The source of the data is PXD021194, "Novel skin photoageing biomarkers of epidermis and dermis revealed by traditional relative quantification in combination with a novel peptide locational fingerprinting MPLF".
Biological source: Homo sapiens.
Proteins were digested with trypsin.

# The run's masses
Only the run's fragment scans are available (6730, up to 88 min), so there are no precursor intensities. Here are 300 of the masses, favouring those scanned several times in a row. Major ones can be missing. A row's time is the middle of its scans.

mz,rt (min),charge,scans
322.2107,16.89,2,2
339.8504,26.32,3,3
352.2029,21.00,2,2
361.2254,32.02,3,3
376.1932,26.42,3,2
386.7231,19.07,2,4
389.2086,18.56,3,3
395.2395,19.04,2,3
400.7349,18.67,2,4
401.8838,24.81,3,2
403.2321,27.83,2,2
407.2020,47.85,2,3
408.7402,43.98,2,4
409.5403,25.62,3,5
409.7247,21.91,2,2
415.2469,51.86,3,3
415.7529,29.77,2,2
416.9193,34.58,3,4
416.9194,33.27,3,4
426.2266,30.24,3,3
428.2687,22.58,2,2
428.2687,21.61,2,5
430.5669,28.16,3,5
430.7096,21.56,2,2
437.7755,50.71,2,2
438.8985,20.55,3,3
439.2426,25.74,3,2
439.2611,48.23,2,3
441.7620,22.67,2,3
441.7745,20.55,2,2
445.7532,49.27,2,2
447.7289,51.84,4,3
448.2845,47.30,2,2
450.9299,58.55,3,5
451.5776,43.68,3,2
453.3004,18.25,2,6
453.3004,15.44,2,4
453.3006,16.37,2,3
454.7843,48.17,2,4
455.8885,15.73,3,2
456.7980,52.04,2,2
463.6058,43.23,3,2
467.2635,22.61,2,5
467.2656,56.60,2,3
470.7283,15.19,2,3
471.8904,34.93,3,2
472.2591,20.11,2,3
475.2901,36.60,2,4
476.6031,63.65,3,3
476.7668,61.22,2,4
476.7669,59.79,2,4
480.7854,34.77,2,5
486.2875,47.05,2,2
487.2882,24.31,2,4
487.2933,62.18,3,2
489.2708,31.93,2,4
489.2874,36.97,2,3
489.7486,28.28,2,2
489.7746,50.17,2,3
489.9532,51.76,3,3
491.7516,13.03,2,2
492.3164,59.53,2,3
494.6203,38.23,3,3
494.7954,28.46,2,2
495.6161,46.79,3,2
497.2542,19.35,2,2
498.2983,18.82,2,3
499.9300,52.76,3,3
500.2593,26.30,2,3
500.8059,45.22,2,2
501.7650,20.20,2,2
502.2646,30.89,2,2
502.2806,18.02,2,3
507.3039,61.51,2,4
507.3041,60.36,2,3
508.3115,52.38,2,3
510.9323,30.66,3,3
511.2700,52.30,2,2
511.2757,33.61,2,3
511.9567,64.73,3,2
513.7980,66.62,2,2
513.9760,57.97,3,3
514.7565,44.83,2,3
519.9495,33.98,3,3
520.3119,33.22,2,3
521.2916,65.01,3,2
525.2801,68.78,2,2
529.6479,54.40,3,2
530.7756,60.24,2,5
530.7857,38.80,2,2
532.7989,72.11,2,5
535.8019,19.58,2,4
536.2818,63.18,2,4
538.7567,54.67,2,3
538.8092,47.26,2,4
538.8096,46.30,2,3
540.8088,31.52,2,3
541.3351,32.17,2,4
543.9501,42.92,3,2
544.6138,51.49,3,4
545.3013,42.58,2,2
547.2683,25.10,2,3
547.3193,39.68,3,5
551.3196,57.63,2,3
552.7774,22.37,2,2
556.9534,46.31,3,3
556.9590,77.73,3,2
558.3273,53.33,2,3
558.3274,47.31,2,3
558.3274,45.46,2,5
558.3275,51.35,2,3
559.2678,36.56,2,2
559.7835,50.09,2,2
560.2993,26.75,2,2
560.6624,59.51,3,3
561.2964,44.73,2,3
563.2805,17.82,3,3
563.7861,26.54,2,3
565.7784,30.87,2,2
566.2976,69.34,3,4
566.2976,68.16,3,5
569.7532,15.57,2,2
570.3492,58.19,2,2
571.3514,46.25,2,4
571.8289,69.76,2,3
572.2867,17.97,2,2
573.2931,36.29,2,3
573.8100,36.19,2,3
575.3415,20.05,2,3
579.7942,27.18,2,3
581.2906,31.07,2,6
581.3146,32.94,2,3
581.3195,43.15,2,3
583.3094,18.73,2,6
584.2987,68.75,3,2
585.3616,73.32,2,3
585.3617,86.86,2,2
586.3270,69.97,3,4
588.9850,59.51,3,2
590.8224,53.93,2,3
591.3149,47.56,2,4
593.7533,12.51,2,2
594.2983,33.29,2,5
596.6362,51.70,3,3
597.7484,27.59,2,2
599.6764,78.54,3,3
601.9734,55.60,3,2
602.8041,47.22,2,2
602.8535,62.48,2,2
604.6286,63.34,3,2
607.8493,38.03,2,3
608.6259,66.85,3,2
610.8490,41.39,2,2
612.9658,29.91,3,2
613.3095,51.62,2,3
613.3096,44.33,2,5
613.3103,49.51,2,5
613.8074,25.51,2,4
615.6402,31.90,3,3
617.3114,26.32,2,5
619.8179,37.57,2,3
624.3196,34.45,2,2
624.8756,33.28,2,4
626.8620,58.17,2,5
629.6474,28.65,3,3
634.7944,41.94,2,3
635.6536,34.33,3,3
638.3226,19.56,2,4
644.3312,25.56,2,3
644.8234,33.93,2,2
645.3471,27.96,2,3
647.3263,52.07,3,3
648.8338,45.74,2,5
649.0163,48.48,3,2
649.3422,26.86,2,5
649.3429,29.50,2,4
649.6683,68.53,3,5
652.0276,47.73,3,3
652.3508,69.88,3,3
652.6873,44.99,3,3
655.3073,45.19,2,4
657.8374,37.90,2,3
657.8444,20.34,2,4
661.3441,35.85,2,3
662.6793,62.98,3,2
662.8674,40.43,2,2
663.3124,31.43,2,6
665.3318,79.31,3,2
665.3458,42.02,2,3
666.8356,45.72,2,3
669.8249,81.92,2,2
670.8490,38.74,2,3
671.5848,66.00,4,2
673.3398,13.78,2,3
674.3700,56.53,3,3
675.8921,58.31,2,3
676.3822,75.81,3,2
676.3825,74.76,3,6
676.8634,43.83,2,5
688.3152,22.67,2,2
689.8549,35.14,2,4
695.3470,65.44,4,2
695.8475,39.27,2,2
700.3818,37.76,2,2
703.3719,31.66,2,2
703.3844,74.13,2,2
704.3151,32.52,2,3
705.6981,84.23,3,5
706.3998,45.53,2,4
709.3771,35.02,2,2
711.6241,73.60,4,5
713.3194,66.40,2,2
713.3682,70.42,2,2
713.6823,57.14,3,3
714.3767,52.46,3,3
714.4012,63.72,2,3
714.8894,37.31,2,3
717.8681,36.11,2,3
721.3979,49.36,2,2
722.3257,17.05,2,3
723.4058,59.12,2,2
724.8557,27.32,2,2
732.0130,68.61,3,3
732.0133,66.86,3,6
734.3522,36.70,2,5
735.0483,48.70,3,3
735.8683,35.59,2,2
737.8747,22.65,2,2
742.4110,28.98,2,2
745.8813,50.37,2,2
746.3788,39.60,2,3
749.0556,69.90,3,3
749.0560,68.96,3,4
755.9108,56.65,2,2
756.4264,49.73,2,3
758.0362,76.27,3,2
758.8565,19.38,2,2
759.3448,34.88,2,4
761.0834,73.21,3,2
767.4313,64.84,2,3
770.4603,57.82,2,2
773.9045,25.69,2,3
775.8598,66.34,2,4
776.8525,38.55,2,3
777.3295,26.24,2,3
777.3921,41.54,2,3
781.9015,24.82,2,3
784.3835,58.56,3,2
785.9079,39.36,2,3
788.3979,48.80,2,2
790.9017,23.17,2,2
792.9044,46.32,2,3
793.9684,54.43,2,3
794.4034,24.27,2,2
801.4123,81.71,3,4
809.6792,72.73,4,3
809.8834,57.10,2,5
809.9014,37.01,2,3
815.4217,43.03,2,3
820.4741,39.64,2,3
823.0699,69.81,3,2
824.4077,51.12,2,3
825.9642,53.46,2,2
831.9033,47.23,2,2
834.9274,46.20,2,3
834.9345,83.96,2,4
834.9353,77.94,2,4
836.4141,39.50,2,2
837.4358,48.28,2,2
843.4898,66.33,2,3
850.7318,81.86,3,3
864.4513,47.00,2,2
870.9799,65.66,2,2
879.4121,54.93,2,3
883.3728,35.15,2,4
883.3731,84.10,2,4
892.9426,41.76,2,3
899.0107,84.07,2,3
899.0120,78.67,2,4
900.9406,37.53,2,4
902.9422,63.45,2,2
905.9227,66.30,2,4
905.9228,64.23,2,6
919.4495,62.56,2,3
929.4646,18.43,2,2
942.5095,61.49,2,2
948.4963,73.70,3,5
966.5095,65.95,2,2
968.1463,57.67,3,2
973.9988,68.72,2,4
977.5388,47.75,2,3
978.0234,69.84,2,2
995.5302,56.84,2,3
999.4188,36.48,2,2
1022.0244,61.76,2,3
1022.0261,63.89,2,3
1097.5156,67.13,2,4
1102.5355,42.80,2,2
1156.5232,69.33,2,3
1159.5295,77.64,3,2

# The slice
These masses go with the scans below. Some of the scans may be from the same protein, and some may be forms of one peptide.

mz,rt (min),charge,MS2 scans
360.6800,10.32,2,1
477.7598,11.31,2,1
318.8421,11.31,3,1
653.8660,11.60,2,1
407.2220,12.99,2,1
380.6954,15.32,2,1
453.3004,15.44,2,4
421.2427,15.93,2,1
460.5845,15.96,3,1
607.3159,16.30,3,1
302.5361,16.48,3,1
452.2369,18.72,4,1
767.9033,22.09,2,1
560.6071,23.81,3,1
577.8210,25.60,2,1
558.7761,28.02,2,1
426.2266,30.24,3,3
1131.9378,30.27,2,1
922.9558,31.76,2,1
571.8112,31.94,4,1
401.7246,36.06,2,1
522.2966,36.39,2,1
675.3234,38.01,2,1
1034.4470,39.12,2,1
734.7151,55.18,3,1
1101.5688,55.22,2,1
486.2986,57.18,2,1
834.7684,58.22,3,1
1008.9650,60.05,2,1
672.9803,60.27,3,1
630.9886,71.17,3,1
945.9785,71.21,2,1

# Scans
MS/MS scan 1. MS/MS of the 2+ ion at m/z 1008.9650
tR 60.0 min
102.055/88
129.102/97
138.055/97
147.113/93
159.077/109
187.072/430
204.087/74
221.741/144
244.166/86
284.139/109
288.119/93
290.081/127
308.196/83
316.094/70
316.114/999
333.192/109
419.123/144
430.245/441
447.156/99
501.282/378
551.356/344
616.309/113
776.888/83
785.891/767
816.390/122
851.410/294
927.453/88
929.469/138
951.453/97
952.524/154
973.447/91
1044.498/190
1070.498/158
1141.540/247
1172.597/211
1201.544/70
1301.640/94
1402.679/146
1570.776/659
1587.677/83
Fragment annotation: y1 (147.11) | y2 (333.19) | y3 (430.25) | y4 (501.28) | y5 (616.31) | y7 (816.39) | y8 (929.47) | y9 (1044.50) | y10 (1172.60) | y11 (1301.64) | y12 (1402.68) | y14 (1570.78) | y14++ (785.89) | y15++ (851.41) | y17++ (951.45) | b2 (187.07) | b3 (316.11) | b4 (447.16) | b11 (1201.54) | b15 (1587.68) | y1-H2O (129.10) | y14-H2O++ (776.89) | a2 (159.08) | a3 (288.12) | internal PW (284.14) | imm E (102.06)
Interpretation: DAEMPATEKDLAEDAPWK
Chance of being right: 0.99
Other contenders: none
Protein: Filamin-A (FLNA, P21333)

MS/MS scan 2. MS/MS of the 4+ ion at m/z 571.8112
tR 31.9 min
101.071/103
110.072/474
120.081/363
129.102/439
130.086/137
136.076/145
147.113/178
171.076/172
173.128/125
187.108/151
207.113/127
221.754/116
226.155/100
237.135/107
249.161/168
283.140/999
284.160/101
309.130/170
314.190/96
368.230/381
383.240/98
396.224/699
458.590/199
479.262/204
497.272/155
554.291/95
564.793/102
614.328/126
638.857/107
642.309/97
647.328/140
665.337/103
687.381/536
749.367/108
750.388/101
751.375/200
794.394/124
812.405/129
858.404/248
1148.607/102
Fragment annotation: y1 (147.11) | y3 (383.24) | y10 (1148.61) | y11++ (638.86) | y12++ (687.38) | y12+++ (458.59) | b3 (309.13) | b7 (665.34) | b8 (812.41) | y1-H2O (129.10) | y1-NH3 (130.09) | b7-H2O (647.33) | b8-H2O (794.39) | internal EHLV (479.26) | internal PKETGE (642.31) | imm H (110.07) | imm F (120.08)
Interpretation: NGHVGISFVPKETGEHLVHVK
Chance of being right: 0.90
Other contenders: none
Protein: Filamin-A (FLNA, P21333)

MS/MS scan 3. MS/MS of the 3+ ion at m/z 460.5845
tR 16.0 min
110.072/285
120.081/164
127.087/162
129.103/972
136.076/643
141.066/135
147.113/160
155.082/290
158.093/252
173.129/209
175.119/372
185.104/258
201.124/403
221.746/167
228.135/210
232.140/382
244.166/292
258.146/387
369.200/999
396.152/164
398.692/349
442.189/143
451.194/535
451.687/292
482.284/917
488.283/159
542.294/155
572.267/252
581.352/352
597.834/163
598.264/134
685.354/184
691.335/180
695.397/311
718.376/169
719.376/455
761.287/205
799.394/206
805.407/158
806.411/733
Fragment annotation: y1 (175.12) | y2 (232.14) | y3 (369.20) | y3++ (185.10) | y4 (482.28) | y5 (581.35) | y6 (695.40) | y10++ (597.83) | b5 (572.27) | b6 (685.35) | b7 (799.39) | a2 (158.09) | imm H (110.07)
Interpretation: NAKEEINVLHGR
Chance of being right: 0.99
Other contenders: none
Protein: Fibroleukin (FGL2, Q14314)

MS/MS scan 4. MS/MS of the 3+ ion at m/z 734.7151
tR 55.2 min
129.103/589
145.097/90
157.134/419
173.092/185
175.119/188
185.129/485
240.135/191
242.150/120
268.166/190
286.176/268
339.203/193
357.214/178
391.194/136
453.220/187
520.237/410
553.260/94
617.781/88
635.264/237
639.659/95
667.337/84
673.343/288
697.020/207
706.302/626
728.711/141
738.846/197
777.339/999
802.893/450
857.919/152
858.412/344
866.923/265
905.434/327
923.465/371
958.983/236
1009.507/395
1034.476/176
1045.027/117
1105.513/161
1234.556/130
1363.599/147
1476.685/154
Fragment annotation: y1 (175.12) | y3 (391.19) | y4 (520.24) | y5 (635.26) | y6 (706.30) | y7 (777.34) | y8 (905.43) | y8++ (453.22) | y9 (1034.48) | y10 (1105.51) | y10++ (553.26) | y11 (1234.56) | y11++ (617.78) | y12 (1363.60) | y13 (1476.69) | y13++ (738.85) | y14++ (802.89) | y15++ (866.92) | y16++ (923.47) | y17++ (958.98) | y17+++ (639.66) | y18++ (1009.51) | y18+++ (673.34) | y19++ (1045.03) | y19+++ (697.02) | b2 (185.13) | b3 (286.18) | b4 (357.21) | y15-H2O++ (857.92) | y15-NH3++ (858.41) | b3-H2O (268.17) | b4-H2O (339.20) | a2 (157.13) | precursor-H2O+++ (728.71) | internal AT-CO (145.10) | internal AT (173.09) | internal LQ (242.15)
Interpretation: LATALQKLEEAEKAADESER
Chance of being right: 0.99
Other contenders: none
Protein: Tropomyosin alpha-1 chain (TPM1, P09493) (or a close relative)

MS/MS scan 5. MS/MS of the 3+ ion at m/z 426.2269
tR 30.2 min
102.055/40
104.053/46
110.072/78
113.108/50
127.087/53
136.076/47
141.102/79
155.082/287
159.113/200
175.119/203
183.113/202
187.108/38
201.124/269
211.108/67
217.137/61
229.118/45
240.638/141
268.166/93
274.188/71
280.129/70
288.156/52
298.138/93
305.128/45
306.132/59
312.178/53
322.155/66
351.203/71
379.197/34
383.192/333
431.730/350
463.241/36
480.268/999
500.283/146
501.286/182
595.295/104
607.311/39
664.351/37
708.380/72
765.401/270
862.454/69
Fragment annotation: y1 (175.12) | y2 (312.18) | y4 (480.27) | y4++ (240.64) | y5 (595.30) | y6 (708.38) | y7 (765.40) | y8 (862.45) | y8++ (431.73) | b2 (229.12) | y4-NH3 (463.24) | b2-H2O (211.11) | b3-H2O (298.14) | a1 (102.06) | a2 (201.12) | a3 (288.16) | internal PG-CO (127.09) | internal PG (155.08) | internal VS-CO (159.11) | internal VS (187.11) | internal PGL (268.17) | internal PGLD (383.19) | imm H (110.07)
Interpretation: EVSVPGLDPAHR
Chance of being right: 0.99
Other contenders: none
Protein: Tenascin-X (TNXB, P22105)

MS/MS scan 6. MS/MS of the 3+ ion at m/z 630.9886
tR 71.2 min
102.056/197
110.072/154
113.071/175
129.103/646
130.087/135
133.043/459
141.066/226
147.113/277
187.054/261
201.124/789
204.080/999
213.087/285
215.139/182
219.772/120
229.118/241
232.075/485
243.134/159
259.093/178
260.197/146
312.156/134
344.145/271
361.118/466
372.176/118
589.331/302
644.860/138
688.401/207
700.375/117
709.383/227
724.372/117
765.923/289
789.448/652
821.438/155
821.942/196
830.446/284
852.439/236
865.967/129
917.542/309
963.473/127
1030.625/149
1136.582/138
Fragment annotation: y1 (147.11) | y2 (260.20) | y5 (589.33) | y6 (688.40) | y7 (789.45) | y8 (917.54) | y9 (1030.63) | y11++ (644.86) | y12++ (709.38) | y13++ (765.92) | y14++ (830.45) | y15++ (865.97) | b2 (232.08) | b3 (361.12) | y1-H2O (129.10) | y1-NH3 (130.09) | y12-H2O++ (700.38) | y14-H2O++ (821.44) | a1 (133.04) | a2 (204.08) | internal TV (201.12) | internal EL-CO (215.14) | internal EL (243.13) | internal EE (259.09) | internal ELE (372.18) | imm E (102.06) | y14-H2O++ M+1 (821.94)
Interpretation: C[+57.0215]AELEEELKTVTNNLK
Chance of being right: 0.99
Other contenders: none
Protein: Tropomyosin alpha-1 chain (TPM1, P09493)

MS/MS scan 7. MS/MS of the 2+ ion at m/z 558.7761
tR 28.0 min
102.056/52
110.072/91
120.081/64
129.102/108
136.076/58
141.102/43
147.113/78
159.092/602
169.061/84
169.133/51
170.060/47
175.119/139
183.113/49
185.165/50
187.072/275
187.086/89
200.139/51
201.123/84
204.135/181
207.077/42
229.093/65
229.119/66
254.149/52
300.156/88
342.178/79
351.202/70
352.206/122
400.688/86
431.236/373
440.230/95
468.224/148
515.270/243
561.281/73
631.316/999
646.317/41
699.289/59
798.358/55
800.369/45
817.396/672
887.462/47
Fragment annotation: y1 (175.12) | y4 (431.24) | y6 (631.32) | y7 (817.40) | b2 (187.07) | b3 (300.16) | y7-NH3 (800.37) | y7-NH3++ (400.69) | b2-H2O (169.06) | b4-H2O (468.22) | a1 (102.06) | imm W (159.09)
Interpretation: EGLWAEGQAR
Chance of being right: 0.99
Other contenders: none
Protein: Synemin (SYNM, O15061)

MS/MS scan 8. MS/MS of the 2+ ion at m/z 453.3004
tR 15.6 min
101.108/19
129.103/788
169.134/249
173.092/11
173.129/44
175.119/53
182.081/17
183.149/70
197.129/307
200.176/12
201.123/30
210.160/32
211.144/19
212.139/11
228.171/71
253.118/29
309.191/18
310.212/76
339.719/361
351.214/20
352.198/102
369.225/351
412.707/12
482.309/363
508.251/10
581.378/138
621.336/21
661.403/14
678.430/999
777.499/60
Fragment annotation: y1 (175.12) | y3 (369.23) | y4 (482.31) | y5 (581.38) | y6 (678.43) | y6++ (339.72) | y7 (777.50) | b2 (228.17) | y3-H2O (351.21) | y3-NH3 (352.20) | y6-NH3 (661.40) | b2-H2O (210.16) | b2-NH3 (211.14) | a1 (101.11) | a2 (200.18) | internal VP-CO (169.13) | internal VP (197.13) | internal PVI (310.21)
Interpretation: KVPVIPPR
Chance of being right: 0.99
Other contenders: none
Protein: Prolargin (PRELP, P51888)

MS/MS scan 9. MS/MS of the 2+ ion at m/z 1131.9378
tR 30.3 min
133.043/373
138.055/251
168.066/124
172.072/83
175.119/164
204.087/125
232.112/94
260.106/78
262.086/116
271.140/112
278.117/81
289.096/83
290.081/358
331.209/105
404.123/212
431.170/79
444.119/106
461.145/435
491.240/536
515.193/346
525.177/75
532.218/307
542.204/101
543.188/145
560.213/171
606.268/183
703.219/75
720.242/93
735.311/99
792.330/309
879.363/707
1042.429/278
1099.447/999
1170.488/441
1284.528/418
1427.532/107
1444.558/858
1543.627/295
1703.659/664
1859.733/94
Fragment annotation: y1 (175.12) | y3 (331.21) | y4 (491.24) | y5 (606.27) | y6 (735.31) | y7 (792.33) | y8 (879.36) | y9 (1042.43) | y10 (1099.45) | y11 (1170.49) | y12 (1284.53) | y13 (1444.56) | y14 (1543.63) | y15 (1703.66) | y17 (1859.73) | b2 (290.08) | b3 (404.12) | b4 (461.15) | b5 (560.21) | b6 (720.24) | y13-NH3 (1427.53) | b4-NH3 (444.12) | b5-H2O (542.20) | b5-NH3 (543.19) | b6-NH3 (703.22) | a1 (133.04) | a2 (262.09) | a5 (532.22) | internal NG (172.07) | internal VC[+57.0215]-CO (232.11) | internal VC[+57.0215] (260.11) | internal NGV (271.14) | internal NGVC[+57.0215] (431.17)
Interpretation: C[+57.0215]ENGVC[+57.0215]VC[+57.0215]NAGYSGEDC[+57.0215]GVR
Chance of being right: 0.99
Other contenders: none
Protein: Tenascin-X (TNXB, P22105)

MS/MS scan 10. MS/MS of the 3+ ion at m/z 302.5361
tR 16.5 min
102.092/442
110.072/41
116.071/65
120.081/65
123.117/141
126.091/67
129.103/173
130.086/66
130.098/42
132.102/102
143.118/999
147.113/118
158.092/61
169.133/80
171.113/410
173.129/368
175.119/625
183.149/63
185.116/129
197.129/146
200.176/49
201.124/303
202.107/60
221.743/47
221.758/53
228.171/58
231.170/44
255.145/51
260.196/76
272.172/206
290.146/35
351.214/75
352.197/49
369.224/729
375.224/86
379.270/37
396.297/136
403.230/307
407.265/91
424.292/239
The same neutral mass as scan 8, in a different charge state. Recurring here: scan 8's b2, y1 and y3.
Fragment annotation: y1 (175.12) | y2 (272.17) | y3 (369.22) | y3++ (185.12) | b2 (228.17) | b4 (424.29) | y1-NH3 (158.09) | y2-NH3 (255.15) | y3-H2O (351.21) | y3-NH3 (352.20) | b4-NH3 (407.27) | a2 (200.18) | a4 (396.30)
Interpretation: KVPVIPPR
Chance of being right: 0.99
Other contenders: none
Protein: Prolargin (PRELP, P51888)

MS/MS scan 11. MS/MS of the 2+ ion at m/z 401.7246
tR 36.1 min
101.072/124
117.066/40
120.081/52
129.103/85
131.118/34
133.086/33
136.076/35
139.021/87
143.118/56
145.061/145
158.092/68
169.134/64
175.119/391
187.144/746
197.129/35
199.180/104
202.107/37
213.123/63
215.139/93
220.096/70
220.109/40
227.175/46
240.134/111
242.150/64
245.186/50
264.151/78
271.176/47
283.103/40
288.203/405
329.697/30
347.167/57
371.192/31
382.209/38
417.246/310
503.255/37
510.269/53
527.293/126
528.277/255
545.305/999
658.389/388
Fragment annotation: y1 (175.12) | y2 (288.20) | y5 (545.31) | y6 (658.39) | y6++ (329.70) | b2 (145.06) | y1-NH3 (158.09) | y2-NH3 (271.18) | y5-H2O (527.29) | y5-NH3 (528.28) | y5-H2O++ (264.15) | b3-H2O (240.13) | a2 (117.07) | internal AGI (242.15) | internal LEAG (371.19)
Interpretation: GSLEAGIR
Chance of being right: 0.95
Other contenders: none
Protein: Mitochondrial intermediate peptidase (MIPEP, Q99797)

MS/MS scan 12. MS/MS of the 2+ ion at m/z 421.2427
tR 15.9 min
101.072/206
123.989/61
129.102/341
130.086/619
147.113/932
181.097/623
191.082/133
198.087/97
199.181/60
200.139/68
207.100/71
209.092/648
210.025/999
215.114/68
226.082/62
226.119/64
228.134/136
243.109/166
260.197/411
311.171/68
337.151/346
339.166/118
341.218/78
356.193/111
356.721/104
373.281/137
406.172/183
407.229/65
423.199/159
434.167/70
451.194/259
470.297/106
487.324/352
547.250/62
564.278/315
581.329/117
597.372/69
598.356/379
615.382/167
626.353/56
Fragment annotation: y1 (147.11) | y2 (260.20) | y3 (373.28) | b2 (243.11) | y1-H2O (129.10) | y1-NH3 (130.09) | b2-NH3 (226.08) | b4-H2O (451.19) | b5-H2O (564.28) | a1 (101.07) | a2 (215.11)
Interpretation: QNPELLK
Chance of being right: 0.95
Other contenders: none
Protein: Zinc finger protein 518B (ZNF518B, Q9C0D4)

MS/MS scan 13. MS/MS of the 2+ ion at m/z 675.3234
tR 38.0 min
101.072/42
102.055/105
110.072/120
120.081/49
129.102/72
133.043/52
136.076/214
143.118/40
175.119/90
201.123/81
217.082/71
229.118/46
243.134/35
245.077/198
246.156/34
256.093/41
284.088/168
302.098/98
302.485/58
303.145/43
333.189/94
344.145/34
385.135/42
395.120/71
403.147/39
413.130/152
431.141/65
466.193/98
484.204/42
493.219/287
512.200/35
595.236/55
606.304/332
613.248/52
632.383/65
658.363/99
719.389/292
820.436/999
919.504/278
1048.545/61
Fragment annotation: y1 (175.12) | y2 (246.16) | y3 (333.19) | y4 (493.22) | y5 (606.30) | y6 (719.39) | y7 (820.44) | y8 (919.50) | y9 (1048.55) | b3 (302.10) | b4 (431.14) | b3-H2O (284.09) | b4-H2O (413.13) | b5-H2O (512.20) | b6-H2O (613.25) | a1 (102.06) | a4 (403.15) | internal VT (201.12) | internal DE-CO (217.08) | internal EV (229.12) | internal DE (245.08) | internal DEV (344.15) | imm C(cam) (133.04)
Interpretation: EGDEVTLIC[+57.0215]SAR
Chance of being right: 0.99
Other contenders: none
Protein: Basal cell adhesion molecule (BCAM, P50895)

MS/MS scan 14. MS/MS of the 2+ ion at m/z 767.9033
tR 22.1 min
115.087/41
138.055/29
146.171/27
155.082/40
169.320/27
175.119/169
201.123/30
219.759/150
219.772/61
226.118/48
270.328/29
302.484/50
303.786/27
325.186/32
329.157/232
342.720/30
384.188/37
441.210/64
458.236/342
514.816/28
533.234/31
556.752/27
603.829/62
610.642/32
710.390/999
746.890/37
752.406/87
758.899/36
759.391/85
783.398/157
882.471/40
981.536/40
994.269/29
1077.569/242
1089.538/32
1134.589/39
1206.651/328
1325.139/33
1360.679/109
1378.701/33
Fragment annotation: y1 (175.12) | y4 (458.24) | y7 (783.40) | y8 (882.47) | y9 (981.54) | y11 (1206.65) | y11++ (603.83) | y13++ (710.39) | b3 (329.16) | b7 (752.41) | b10 (1077.57) | b11 (1134.59) | b13 (1360.68) | y3-NH3 (384.19) | y4-NH3 (441.21) | precursor-H2O++ (758.90) | precursor-NH3++ (759.39) | internal GP (155.08) | internal PQ (226.12) | internal PQV (325.19)
Interpretation: DGRPQVVPVEGPER
Chance of being right: 0.99
Other contenders: none
Protein: Tenascin-X (TNXB, P22105)

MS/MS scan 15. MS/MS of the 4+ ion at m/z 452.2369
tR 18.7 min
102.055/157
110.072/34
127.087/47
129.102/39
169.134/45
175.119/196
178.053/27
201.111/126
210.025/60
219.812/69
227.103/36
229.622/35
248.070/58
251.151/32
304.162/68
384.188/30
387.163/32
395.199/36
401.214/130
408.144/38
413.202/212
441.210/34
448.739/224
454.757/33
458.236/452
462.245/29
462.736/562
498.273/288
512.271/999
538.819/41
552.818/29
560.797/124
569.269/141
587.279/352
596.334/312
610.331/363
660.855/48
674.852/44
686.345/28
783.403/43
Compared with scan 14, this peptide measures about 271.13 Da heavier. The peaks in common include scan 14's y1, y4 and y7.
Fragment annotation: y1 (175.12) | y2 (304.16) | y3 (401.21) | y3++ (201.11) | y4 (458.24) | y4++ (229.62) | y5 (587.28) | y6 (686.35) | y7 (783.40) | b3 (387.16) | b7++ (413.20) | b8++ (462.74) | b9++ (512.27) | b10++ (560.80) | b11++ (610.33) | b12++ (674.85) | y3-NH3 (384.19) | y4-NH3 (441.21) | y5-H2O (569.27) | internal PE (227.10) | imm E (102.06)
Interpretation: DRDGRPQVVPVEGPER
Chance of being right: 0.99
Other contenders: none
Protein: Tenascin-X (TNXB, P22105)

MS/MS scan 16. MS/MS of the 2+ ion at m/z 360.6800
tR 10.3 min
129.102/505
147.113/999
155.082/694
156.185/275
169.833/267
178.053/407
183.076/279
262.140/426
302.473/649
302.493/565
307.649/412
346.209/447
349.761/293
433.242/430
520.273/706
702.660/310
Fragment annotation: y1 (147.11) | y4 (346.21) | y5 (433.24) | y6 (520.27) | y1-H2O (129.10) | b2-H2O (183.08)
Interpretation: EASSGAAK
Chance of being right: 0.99
Other contenders: none
Protein: Collagen alpha-1(VI) chain (COL6A1, P12109)

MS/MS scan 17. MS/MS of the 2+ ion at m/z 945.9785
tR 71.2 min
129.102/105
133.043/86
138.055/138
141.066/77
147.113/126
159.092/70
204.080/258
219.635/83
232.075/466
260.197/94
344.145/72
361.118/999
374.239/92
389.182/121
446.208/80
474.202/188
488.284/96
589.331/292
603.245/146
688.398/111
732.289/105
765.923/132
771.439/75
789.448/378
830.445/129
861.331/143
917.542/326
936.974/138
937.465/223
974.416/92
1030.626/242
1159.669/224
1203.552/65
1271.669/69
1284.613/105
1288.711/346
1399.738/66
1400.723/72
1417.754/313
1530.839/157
Same neutral mass as scan 6, in a different charge state and at about the same time. Recurring here: scan 6's y2, y5, y6, y7, y8, y9, y13++ and y14++.
Fragment annotation: y1 (147.11) | y2 (260.20) | y3 (374.24) | y4 (488.28) | y5 (589.33) | y6 (688.40) | y7 (789.45) | y8 (917.54) | y9 (1030.63) | y10 (1159.67) | y11 (1288.71) | y12 (1417.75) | y13 (1530.84) | y13++ (765.92) | y14++ (830.45) | b2 (232.08) | b3 (361.12) | b4 (474.20) | b5 (603.25) | b6 (732.29) | b7 (861.33) | b8 (974.42) | b10 (1203.55) | y1-H2O (129.10) | y7-H2O (771.44) | y12-H2O (1399.74) | y12-NH3 (1400.72) | b11-H2O (1284.61) | a1 (133.04) | a2 (204.08) | a4 (446.21) | precursor-H2O++ (936.97) | precursor-NH3++ (937.47)
Interpretation: C[+57.0215]AELEEELKTVTNNLK
Chance of being right: 0.99
Other contenders: none
Protein: Tropomyosin alpha-1 chain (TPM1, P09493)

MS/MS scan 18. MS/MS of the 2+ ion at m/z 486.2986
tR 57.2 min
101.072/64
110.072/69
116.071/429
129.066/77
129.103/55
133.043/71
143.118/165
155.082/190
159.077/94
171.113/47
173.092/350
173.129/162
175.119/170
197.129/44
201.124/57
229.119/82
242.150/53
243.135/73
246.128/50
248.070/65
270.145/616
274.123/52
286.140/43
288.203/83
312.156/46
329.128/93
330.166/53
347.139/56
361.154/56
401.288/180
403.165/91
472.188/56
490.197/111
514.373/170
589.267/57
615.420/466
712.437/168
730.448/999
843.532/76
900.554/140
Fragment annotation: y1 (175.12) | y2 (288.20) | y3 (401.29) | y4 (514.37) | y7 (843.53) | b3-NH3 (312.16) | a1 (101.07)
Interpretation: QVTELLLR
Chance of being right: 0.85
Other contenders: none
Protein: Poly [ADP-ribose] polymerase tankyrase-1 (TNKS, O95271)

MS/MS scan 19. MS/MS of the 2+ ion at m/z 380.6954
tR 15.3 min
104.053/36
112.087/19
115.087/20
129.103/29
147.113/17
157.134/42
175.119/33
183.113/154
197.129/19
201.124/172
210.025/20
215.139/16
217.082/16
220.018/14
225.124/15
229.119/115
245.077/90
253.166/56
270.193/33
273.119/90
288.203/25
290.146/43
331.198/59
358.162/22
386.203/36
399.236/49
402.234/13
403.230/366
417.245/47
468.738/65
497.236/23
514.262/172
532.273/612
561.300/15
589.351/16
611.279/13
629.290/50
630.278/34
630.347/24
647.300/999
Fragment annotation: y1 (147.11) | y3 (331.20) | y5 (532.27) | y6 (647.30) | b2 (229.12) | y1-H2O (129.10) | y5-H2O (514.26) | y6-H2O (629.29) | y6-NH3 (630.28) | a2 (201.12)
Interpretation: LDSNPSK
Chance of being right: 0.95
Other contenders: none
Protein: PR domain zinc finger protein 1 (PRDM1, O75626)

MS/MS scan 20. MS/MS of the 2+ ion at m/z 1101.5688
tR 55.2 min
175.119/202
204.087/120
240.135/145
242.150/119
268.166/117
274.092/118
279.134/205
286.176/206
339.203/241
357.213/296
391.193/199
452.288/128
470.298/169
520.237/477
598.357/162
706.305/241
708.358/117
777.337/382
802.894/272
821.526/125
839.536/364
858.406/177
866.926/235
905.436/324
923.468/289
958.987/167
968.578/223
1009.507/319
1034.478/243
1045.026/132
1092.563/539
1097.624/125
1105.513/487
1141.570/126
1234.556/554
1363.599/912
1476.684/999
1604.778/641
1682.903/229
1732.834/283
The same neutral mass as scan 4, at another charge and at about the same time. Shared peaks include that scan's y12, y13, y14++, y15++, y16++, y17++, y18++ and y19++.
Fragment annotation: y1 (175.12) | y3 (391.19) | y4 (520.24) | y6 (706.31) | y7 (777.34) | y8 (905.44) | y9 (1034.48) | y10 (1105.51) | y11 (1234.56) | y12 (1363.60) | y13 (1476.68) | y14 (1604.78) | y14++ (802.89) | y15 (1732.83) | y15++ (866.93) | y16++ (923.47) | y17++ (958.99) | y18++ (1009.51) | y19++ (1045.03) | b3 (286.18) | b4 (357.21) | b5 (470.30) | b6 (598.36) | b8 (839.54) | b9 (968.58) | b10 (1097.62) | b16 (1682.90) | y15-NH3++ (858.41) | b3-H2O (268.17) | b4-H2O (339.20) | b5-H2O (452.29) | b8-H2O (821.53) | precursor-H2O++ (1092.56) | internal LQ (242.15)
Interpretation: LATALQKLEEAEKAADESER
Chance of being right: 0.99
Other contenders: none
Protein: Tropomyosin alpha-1 chain (TPM1, P09493) (or a close relative)

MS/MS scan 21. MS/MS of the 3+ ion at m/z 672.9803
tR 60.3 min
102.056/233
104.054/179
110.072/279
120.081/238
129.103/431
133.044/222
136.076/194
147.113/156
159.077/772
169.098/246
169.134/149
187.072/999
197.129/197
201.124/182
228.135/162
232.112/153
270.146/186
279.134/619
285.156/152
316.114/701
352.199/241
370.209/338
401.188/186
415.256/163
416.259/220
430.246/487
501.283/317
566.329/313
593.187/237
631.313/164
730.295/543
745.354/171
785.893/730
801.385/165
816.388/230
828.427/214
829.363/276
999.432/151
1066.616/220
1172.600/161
The same neutral mass as scan 1, in a different charge state and at about the same time. The peaks in common include that scan's b2, b3, y1, y3, y4, y7, y10 and y14++.
Fragment annotation: y1 (147.11) | y3 (430.25) | y4 (501.28) | y6 (745.35) | y7 (816.39) | y10 (1172.60) | y14++ (785.89) | b2 (187.07) | b3 (316.11) | y1-H2O (129.10) | a2 (159.08) | internal PA (169.10) | internal PAT (270.15) | internal MPAT (401.19) | imm E (102.06) | imm M (104.05)
Interpretation: DAEMPATEKDLAEDAPWK
Chance of being right: 0.99
Other contenders: none
Protein: Filamin-A (FLNA, P21333)

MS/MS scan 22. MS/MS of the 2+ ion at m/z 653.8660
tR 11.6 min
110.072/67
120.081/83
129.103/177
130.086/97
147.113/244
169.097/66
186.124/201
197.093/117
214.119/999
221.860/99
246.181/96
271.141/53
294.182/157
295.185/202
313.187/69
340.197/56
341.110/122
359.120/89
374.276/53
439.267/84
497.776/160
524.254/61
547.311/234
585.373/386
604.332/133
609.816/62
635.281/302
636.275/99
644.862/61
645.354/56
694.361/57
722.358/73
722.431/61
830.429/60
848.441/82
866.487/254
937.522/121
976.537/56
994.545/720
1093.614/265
Fragment annotation: y1 (147.11) | y2 (246.18) | y3 (374.28) | y5 (585.37) | y6 (722.43) | y8 (866.49) | y9 (937.52) | y10 (994.55) | y10++ (497.78) | y11 (1093.61) | y11++ (547.31) | y12++ (604.33) | b2 (214.12) | b3 (313.19) | b8 (722.36) | y1-H2O (129.10) | y1-NH3 (130.09) | y10-H2O (976.54) | b2-NH3 (197.09) | a2 (186.12) | a8 (694.36) | precursor-H2O++ (644.86) | precursor-NH3++ (645.35) | internal NVG (271.14) | internal PNK (340.20) | internal PNKV (439.27) | imm H (110.07)
Interpretation: VNVGAGSHPNKVK
Chance of being right: 0.99
Other contenders: none
Protein: Filamin-A (FLNA, P21333)

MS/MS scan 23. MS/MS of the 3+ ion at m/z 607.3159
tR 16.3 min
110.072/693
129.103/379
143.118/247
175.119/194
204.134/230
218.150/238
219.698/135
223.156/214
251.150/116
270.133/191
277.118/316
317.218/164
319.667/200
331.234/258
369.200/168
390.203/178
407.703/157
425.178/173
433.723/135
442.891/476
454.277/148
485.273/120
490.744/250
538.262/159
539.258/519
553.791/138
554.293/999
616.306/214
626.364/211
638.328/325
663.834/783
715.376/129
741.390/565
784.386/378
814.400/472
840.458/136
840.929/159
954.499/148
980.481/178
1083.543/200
Fragment annotation: y2 (204.13) | y3 (317.22) | y4 (454.28) | y6 (626.36) | y7 (741.39) | y8 (840.46) | y9 (954.50) | y10 (1083.54) | b5 (539.26) | b5++ (270.13) | b6 (638.33) | b6++ (319.67) | b7++ (369.20) | b8++ (433.72) | b9 (980.48) | b9++ (490.74) | y1-H2O (129.10) | internal HI-CO (223.16) | internal HI (251.15) | internal DATH (425.18) | imm H (110.07)
Interpretation: KDGTHVVENVDATHIGK
Chance of being right: 0.99
Other contenders: none
Protein: Coagulation factor XIII A chain (F13A1, P00488)

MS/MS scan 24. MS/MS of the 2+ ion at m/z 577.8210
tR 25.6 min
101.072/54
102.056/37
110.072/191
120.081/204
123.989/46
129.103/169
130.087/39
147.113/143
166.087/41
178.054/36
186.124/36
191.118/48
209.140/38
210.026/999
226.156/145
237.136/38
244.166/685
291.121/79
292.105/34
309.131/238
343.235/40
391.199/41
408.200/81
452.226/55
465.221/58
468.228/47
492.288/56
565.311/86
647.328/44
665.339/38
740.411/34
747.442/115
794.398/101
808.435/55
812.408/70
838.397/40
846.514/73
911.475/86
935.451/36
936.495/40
Against scan 2, this peptide measures about 1129.59 Da lighter. Shared peaks include scan 2's b3, b7, b8 and y1.
Fragment annotation: y1 (147.11) | y2 (244.17) | y3 (343.24) | y7 (747.44) | y8 (846.51) | y9++ (492.29) | b3 (309.13) | b4 (408.20) | b5 (465.22) | b7 (665.34) | b8 (812.41) | b9 (911.48) | y1-H2O (129.10) | y1-NH3 (130.09) | y2-H2O (226.16) | b3-H2O (291.12) | b3-NH3 (292.11) | b7-H2O (647.33) | b8-H2O (794.40) | internal HV-CO (209.14) | internal HV (237.14) | imm H (110.07) | imm F (120.08)
Interpretation: NGHVGISFVPK
Chance of being right: 0.99
Other contenders: none
Protein: Filamin-A (FLNA, P21333)

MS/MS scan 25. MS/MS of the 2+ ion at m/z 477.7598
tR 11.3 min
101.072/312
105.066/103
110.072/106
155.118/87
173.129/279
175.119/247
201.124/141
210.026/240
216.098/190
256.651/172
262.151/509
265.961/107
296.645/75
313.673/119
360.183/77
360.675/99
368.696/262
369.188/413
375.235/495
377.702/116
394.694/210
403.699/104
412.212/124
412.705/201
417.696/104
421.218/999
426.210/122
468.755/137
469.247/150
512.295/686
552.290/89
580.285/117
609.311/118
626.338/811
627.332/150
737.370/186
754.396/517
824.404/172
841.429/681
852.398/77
Fragment annotation: y1 (175.12) | y2 (262.15) | y3 (375.24) | y4 (512.30) | y4++ (256.65) | y5 (626.34) | y5++ (313.67) | y6 (754.40) | y6++ (377.70) | y7 (841.43) | y7++ (421.22) | b2 (201.12) | b5 (580.29) | y5-NH3 (609.31) | y6-NH3 (737.37) | y6-H2O++ (368.70) | y6-NH3++ (369.19) | y7-NH3 (824.40) | y7-H2O++ (412.21) | y7-NH3++ (412.71) | a2 (173.13) | a5 (552.29) | precursor-H2O++ (468.76) | precursor-NH3++ (469.25) | internal SQ (216.10) | imm Q (101.07) | imm H (110.07)
Interpretation: LSQNHISR
Chance of being right: 0.99
Other contenders: none
Protein: Prolargin (PRELP, P51888)

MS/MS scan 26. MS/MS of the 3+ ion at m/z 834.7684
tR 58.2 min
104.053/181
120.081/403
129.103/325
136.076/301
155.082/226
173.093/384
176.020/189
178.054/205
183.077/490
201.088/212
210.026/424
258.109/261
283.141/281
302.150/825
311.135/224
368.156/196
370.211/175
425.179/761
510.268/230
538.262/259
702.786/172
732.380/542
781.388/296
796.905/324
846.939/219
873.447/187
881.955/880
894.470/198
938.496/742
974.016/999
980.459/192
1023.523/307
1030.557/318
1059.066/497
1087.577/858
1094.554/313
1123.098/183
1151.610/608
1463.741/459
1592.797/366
Fragment annotation: y6 (781.39) | y7 (894.47) | y8 (1023.52) | y9 (1094.55) | y13 (1463.74) | y13++ (732.38) | y14 (1592.80) | y14++ (796.91) | y16++ (881.96) | y17++ (938.50) | y18++ (974.02) | y19++ (1030.56) | y20++ (1059.07) | y21++ (1087.58) | y22++ (1123.10) | y23++ (1151.61) | b2 (201.09) | b3 (258.11) | y1-H2O (129.10) | y16-NH3++ (873.45) | b2-H2O (183.08) | b4-H2O (311.14) | b5-H2O (368.16) | b6-H2O (425.18) | b7-H2O (538.26) | a2 (173.09) | internal GP (155.08) | internal GPSK (370.21) | imm F (120.08)
Interpretation: EAGAGGLAIAVEGPSKAEISFEDRK
Chance of being right: 0.99
Other contenders: none
Protein: Filamin-A (FLNA, P21333)

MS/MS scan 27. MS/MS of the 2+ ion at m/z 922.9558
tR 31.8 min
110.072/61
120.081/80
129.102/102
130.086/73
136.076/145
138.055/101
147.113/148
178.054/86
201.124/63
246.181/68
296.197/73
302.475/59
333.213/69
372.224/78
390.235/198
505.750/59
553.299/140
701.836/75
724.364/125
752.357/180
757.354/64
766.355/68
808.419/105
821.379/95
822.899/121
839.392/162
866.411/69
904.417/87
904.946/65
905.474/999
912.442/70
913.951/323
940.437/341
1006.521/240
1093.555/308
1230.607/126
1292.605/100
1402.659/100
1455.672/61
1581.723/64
Fragment annotation: y1 (147.11) | y2 (246.18) | y3 (333.21) | y4 (390.24) | y5 (553.30) | y8 (808.42) | y9 (905.47) | y10 (1006.52) | y11 (1093.56) | y12 (1230.61) | y14 (1402.66) | y14++ (701.84) | y15++ (766.36) | y16++ (822.90) | y17++ (866.41) | b2 (201.12) | b7 (752.36) | b8 (839.39) | b9 (940.44) | b13 (1292.61) | b14 (1455.67) | y1-H2O (129.10) | y1-NH3 (130.09) | y4-H2O (372.22) | y15-H2O++ (757.35) | b3-H2O (296.20) | b8-H2O (821.38) | b16-H2O (1581.72) | a7 (724.36) | a9 (912.44) | precursor-H2O++ (913.95) | imm H (110.07) | imm Y (136.08)
Interpretation: LSLEGDHSTPPSAYGSVK
Chance of being right: 0.99
Other contenders: none
Protein: Annexin A2 (ANXA2, P07355) (or a close relative)

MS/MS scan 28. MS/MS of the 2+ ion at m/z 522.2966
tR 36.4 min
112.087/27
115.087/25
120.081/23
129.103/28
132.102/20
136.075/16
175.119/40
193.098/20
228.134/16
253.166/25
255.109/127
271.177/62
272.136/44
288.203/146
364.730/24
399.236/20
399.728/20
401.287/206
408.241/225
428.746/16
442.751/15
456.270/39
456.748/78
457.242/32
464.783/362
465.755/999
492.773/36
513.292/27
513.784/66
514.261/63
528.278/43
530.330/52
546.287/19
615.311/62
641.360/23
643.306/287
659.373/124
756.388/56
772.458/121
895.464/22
Fragment annotation: y1 (175.12) | y2 (288.20) | y3 (401.29) | y4 (530.33) | y6++ (408.24) | y7++ (464.78) | b4 (514.26) | b5 (643.31) | b6 (756.39) | y2-NH3 (271.18) | y6-H2O++ (399.24) | y6-NH3++ (399.73) | y7-NH3++ (456.27) | a5 (615.31) | precursor-H2O++ (513.29) | precursor-NH3++ (513.78) | internal LERE (528.28) | imm R-NH3 (112.09)
Interpretation: DLERELLR
Chance of being right: 0.65
Other contenders: DLREELLR, probability 0.35
The peaks leave doubt about the order of one residue pair.
Protein: Histone-lysine N-methyltransferase SUV39H1 (SUV39H1, O43463), if the peptide is right

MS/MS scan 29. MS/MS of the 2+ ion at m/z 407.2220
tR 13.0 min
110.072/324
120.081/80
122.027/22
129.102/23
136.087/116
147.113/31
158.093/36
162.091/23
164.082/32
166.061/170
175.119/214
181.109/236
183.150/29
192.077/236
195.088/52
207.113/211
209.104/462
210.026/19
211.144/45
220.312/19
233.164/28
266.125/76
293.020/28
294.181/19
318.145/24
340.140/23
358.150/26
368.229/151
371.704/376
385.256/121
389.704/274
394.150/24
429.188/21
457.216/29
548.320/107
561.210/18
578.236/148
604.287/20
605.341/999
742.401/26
Fragment annotation: y1 (147.11) | y4 (548.32) | y5 (605.34) | y6 (742.40) | y6++ (371.70) | b2 (209.10) | b3 (266.13) | y1-H2O (129.10) | a2 (181.11) | internal HG (195.09) | imm H (110.07)
Interpretation: AHGLKC[+57.0215]K
Chance of being right: 0.80
Other contenders: none
Protein: Aconitate hydratase, mitochondrial (ACO2, Q99798), if the peptide is right

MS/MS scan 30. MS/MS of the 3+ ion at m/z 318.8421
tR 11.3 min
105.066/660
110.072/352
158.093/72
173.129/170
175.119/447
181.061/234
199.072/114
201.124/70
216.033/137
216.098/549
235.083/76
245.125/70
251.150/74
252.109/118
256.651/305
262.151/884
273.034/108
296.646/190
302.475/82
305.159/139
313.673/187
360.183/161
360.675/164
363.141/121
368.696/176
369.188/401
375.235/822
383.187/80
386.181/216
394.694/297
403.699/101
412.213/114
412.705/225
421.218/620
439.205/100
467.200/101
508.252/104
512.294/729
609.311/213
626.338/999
The same neutral mass as scan 25, in a different charge state and at about the same time. Recurring here: that scan's y1, y2, y3, y4, y4++, y5, y5++ and y7++.
Fragment annotation: y1 (175.12) | y2 (262.15) | y3 (375.24) | y4 (512.29) | y4++ (256.65) | y5 (626.34) | y5++ (313.67) | y7++ (421.22) | b2 (201.12) | y1-NH3 (158.09) | y2-NH3 (245.13) | y5-NH3 (609.31) | y5-NH3++ (305.16) | y6-H2O++ (368.70) | y6-NH3++ (369.19) | y7-H2O++ (412.21) | y7-NH3++ (412.71) | a2 (173.13) | internal SQ (216.10) | internal HI (251.15) | internal NH (252.11) | internal SQNH (467.20) | imm H (110.07)
Interpretation: LSQNHISR
Chance of being right: 0.99
Other contenders: none
Protein: Prolargin (PRELP, P51888)

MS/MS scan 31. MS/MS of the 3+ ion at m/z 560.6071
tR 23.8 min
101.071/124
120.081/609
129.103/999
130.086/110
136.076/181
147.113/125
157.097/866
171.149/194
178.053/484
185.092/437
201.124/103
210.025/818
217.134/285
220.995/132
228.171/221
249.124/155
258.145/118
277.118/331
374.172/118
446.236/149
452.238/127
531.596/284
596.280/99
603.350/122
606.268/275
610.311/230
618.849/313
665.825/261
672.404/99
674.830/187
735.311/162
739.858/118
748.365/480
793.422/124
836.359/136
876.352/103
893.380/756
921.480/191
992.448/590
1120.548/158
Fragment annotation: y1 (147.11) | y4 (446.24) | y5 (606.27) | y6 (735.31) | y7 (836.36) | y8 (893.38) | y9 (992.45) | y10 (1120.55) | y11++ (610.31) | y12++ (674.83) | y13++ (748.37) | y14+++ (531.60) | b2 (185.09) | y1-H2O (129.10) | y1-NH3 (130.09) | y2-NH3 (258.15) | y8-NH3 (876.35) | y12-H2O++ (665.83) | y13-NH3++ (739.86) | a2 (157.10) | internal VK (228.17) | internal FE-CO (249.12) | internal FE (277.12) | internal PFE (374.17) | imm Q (101.07) | imm F (120.08)
Interpretation: SPFEVKVGTEC[+57.0215]GNQK
Chance of being right: 0.99
Other contenders: none
Protein: Filamin-A (FLNA, P21333)

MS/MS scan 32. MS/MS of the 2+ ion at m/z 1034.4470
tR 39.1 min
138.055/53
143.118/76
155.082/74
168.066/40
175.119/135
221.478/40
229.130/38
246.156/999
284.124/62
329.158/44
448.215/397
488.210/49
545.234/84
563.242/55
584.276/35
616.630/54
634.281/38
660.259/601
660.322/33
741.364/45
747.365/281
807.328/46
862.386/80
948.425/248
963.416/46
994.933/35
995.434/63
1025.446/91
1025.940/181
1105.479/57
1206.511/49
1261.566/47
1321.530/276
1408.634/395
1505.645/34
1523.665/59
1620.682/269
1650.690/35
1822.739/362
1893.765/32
Fragment annotation: y1 (175.12) | y2 (246.16) | y4 (448.22) | y5 (563.24) | y6 (634.28) | y7 (747.37) | y8 (862.39) | y10 (1105.48) | y12 (1261.57) | y13 (1408.63) | y14 (1523.67) | y17++ (948.43) | b3 (329.16) | b5 (545.23) | b6 (660.26) | b7 (807.33) | b9 (963.42) | b11 (1206.51) | b12 (1321.53) | b14 (1505.65) | b15 (1620.68) | b17 (1822.74) | b18 (1893.77) | y2-NH3 (229.13) | precursor-H2O++ (1025.45) | precursor-NH3++ (1025.94) | internal DRSE (488.21)
Interpretation: GDRSEDFGVNEDLADSDAR
Chance of being right: 0.99
Other contenders: none
Protein: Annexin A1 (ANXA1, P04083)

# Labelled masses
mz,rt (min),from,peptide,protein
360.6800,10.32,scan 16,EASSGAAK,COL6A1
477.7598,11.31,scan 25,LSQNHISR,PRELP
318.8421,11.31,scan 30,LSQNHISR,PRELP
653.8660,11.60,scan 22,VNVGAGSHPNKVK,FLNA
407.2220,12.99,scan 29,AHGLKC[+57.0215]K (uncertain),"ACO2, if the peptide is right"
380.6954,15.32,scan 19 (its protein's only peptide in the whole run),LDSNPSK,PRDM1 (rests on one peptide)
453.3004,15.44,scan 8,KVPVIPPR,PRELP
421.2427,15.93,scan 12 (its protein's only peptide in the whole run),QNPELLK,ZNF518B (rests on one peptide)
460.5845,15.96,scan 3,NAKEEINVLHGR,FGL2
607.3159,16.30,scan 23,KDGTHVVENVDATHIGK,F13A1
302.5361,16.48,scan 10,KVPVIPPR,PRELP
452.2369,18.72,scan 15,DRDGRPQVVPVEGPER,TNXB
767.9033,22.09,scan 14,DGRPQVVPVEGPER,TNXB
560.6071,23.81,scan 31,SPFEVKVGTEC[+57.0215]GNQK,FLNA
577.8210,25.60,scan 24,NGHVGISFVPK,FLNA
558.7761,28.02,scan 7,EGLWAEGQAR,SYNM
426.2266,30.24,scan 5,EVSVPGLDPAHR,TNXB
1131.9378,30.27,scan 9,C[+57.0215]ENGVC[+57.0215]VC[+57.0215]NAGYSGEDC[+57.0215]GVR,TNXB
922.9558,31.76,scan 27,LSLEGDHSTPPSAYGSVK,ANXA2 (or a close relative)
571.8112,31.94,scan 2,NGHVGISFVPKETGEHLVHVK,FLNA
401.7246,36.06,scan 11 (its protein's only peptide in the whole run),GSLEAGIR,MIPEP (rests on one peptide)
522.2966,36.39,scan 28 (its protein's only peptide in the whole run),DLERELLR (uncertain),"SUV39H1, if the peptide is right (rests on one peptide)"
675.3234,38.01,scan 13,EGDEVTLIC[+57.0215]SAR,BCAM
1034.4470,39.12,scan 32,GDRSEDFGVNEDLADSDAR,ANXA1
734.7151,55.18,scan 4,LATALQKLEEAEKAADESER,TPM1 (or a close relative)
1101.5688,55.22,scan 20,LATALQKLEEAEKAADESER,TPM1 (or a close relative)
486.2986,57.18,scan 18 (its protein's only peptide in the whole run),QVTELLLR,TNKS (rests on one peptide)
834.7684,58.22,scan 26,EAGAGGLAIAVEGPSKAEISFEDRK,FLNA
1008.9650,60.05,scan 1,DAEMPATEKDLAEDAPWK,FLNA
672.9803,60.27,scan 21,DAEMPATEKDLAEDAPWK,FLNA
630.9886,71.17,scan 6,C[+57.0215]AELEEELKTVTNNLK,TPM1
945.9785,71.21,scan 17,C[+57.0215]AELEEELKTVTNNLK,TPM1

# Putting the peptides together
- Scans 1, 2, 21, 22, 24, 26 and 31: 6 peptides of Filamin-A (FLNA, P21333). These scans cover residues 25-42, 564-578, 761-773, 2004-2024 and 2265-2289 of its 2647 residues.
- Scans 4, 6, 17 and 20: 2 peptides of Tropomyosin alpha-1 chain (TPM1, P09493). These scans cover residues 106-125 and 190-205 of its 284 residues. 1 of the peptides could also come from a close relative.
- Scans 5, 9, 14 and 15: 4 peptides of Tenascin-X (TNXB, P22105). These scans cover residues 445-464, 1195-1210 and 1828-1839 of its 4244 residues.
- Scans 8, 10, 25 and 30: 2 peptides of Prolargin (PRELP, P51888). These scans cover residues 96-103 and 178-185 of its 382 residues.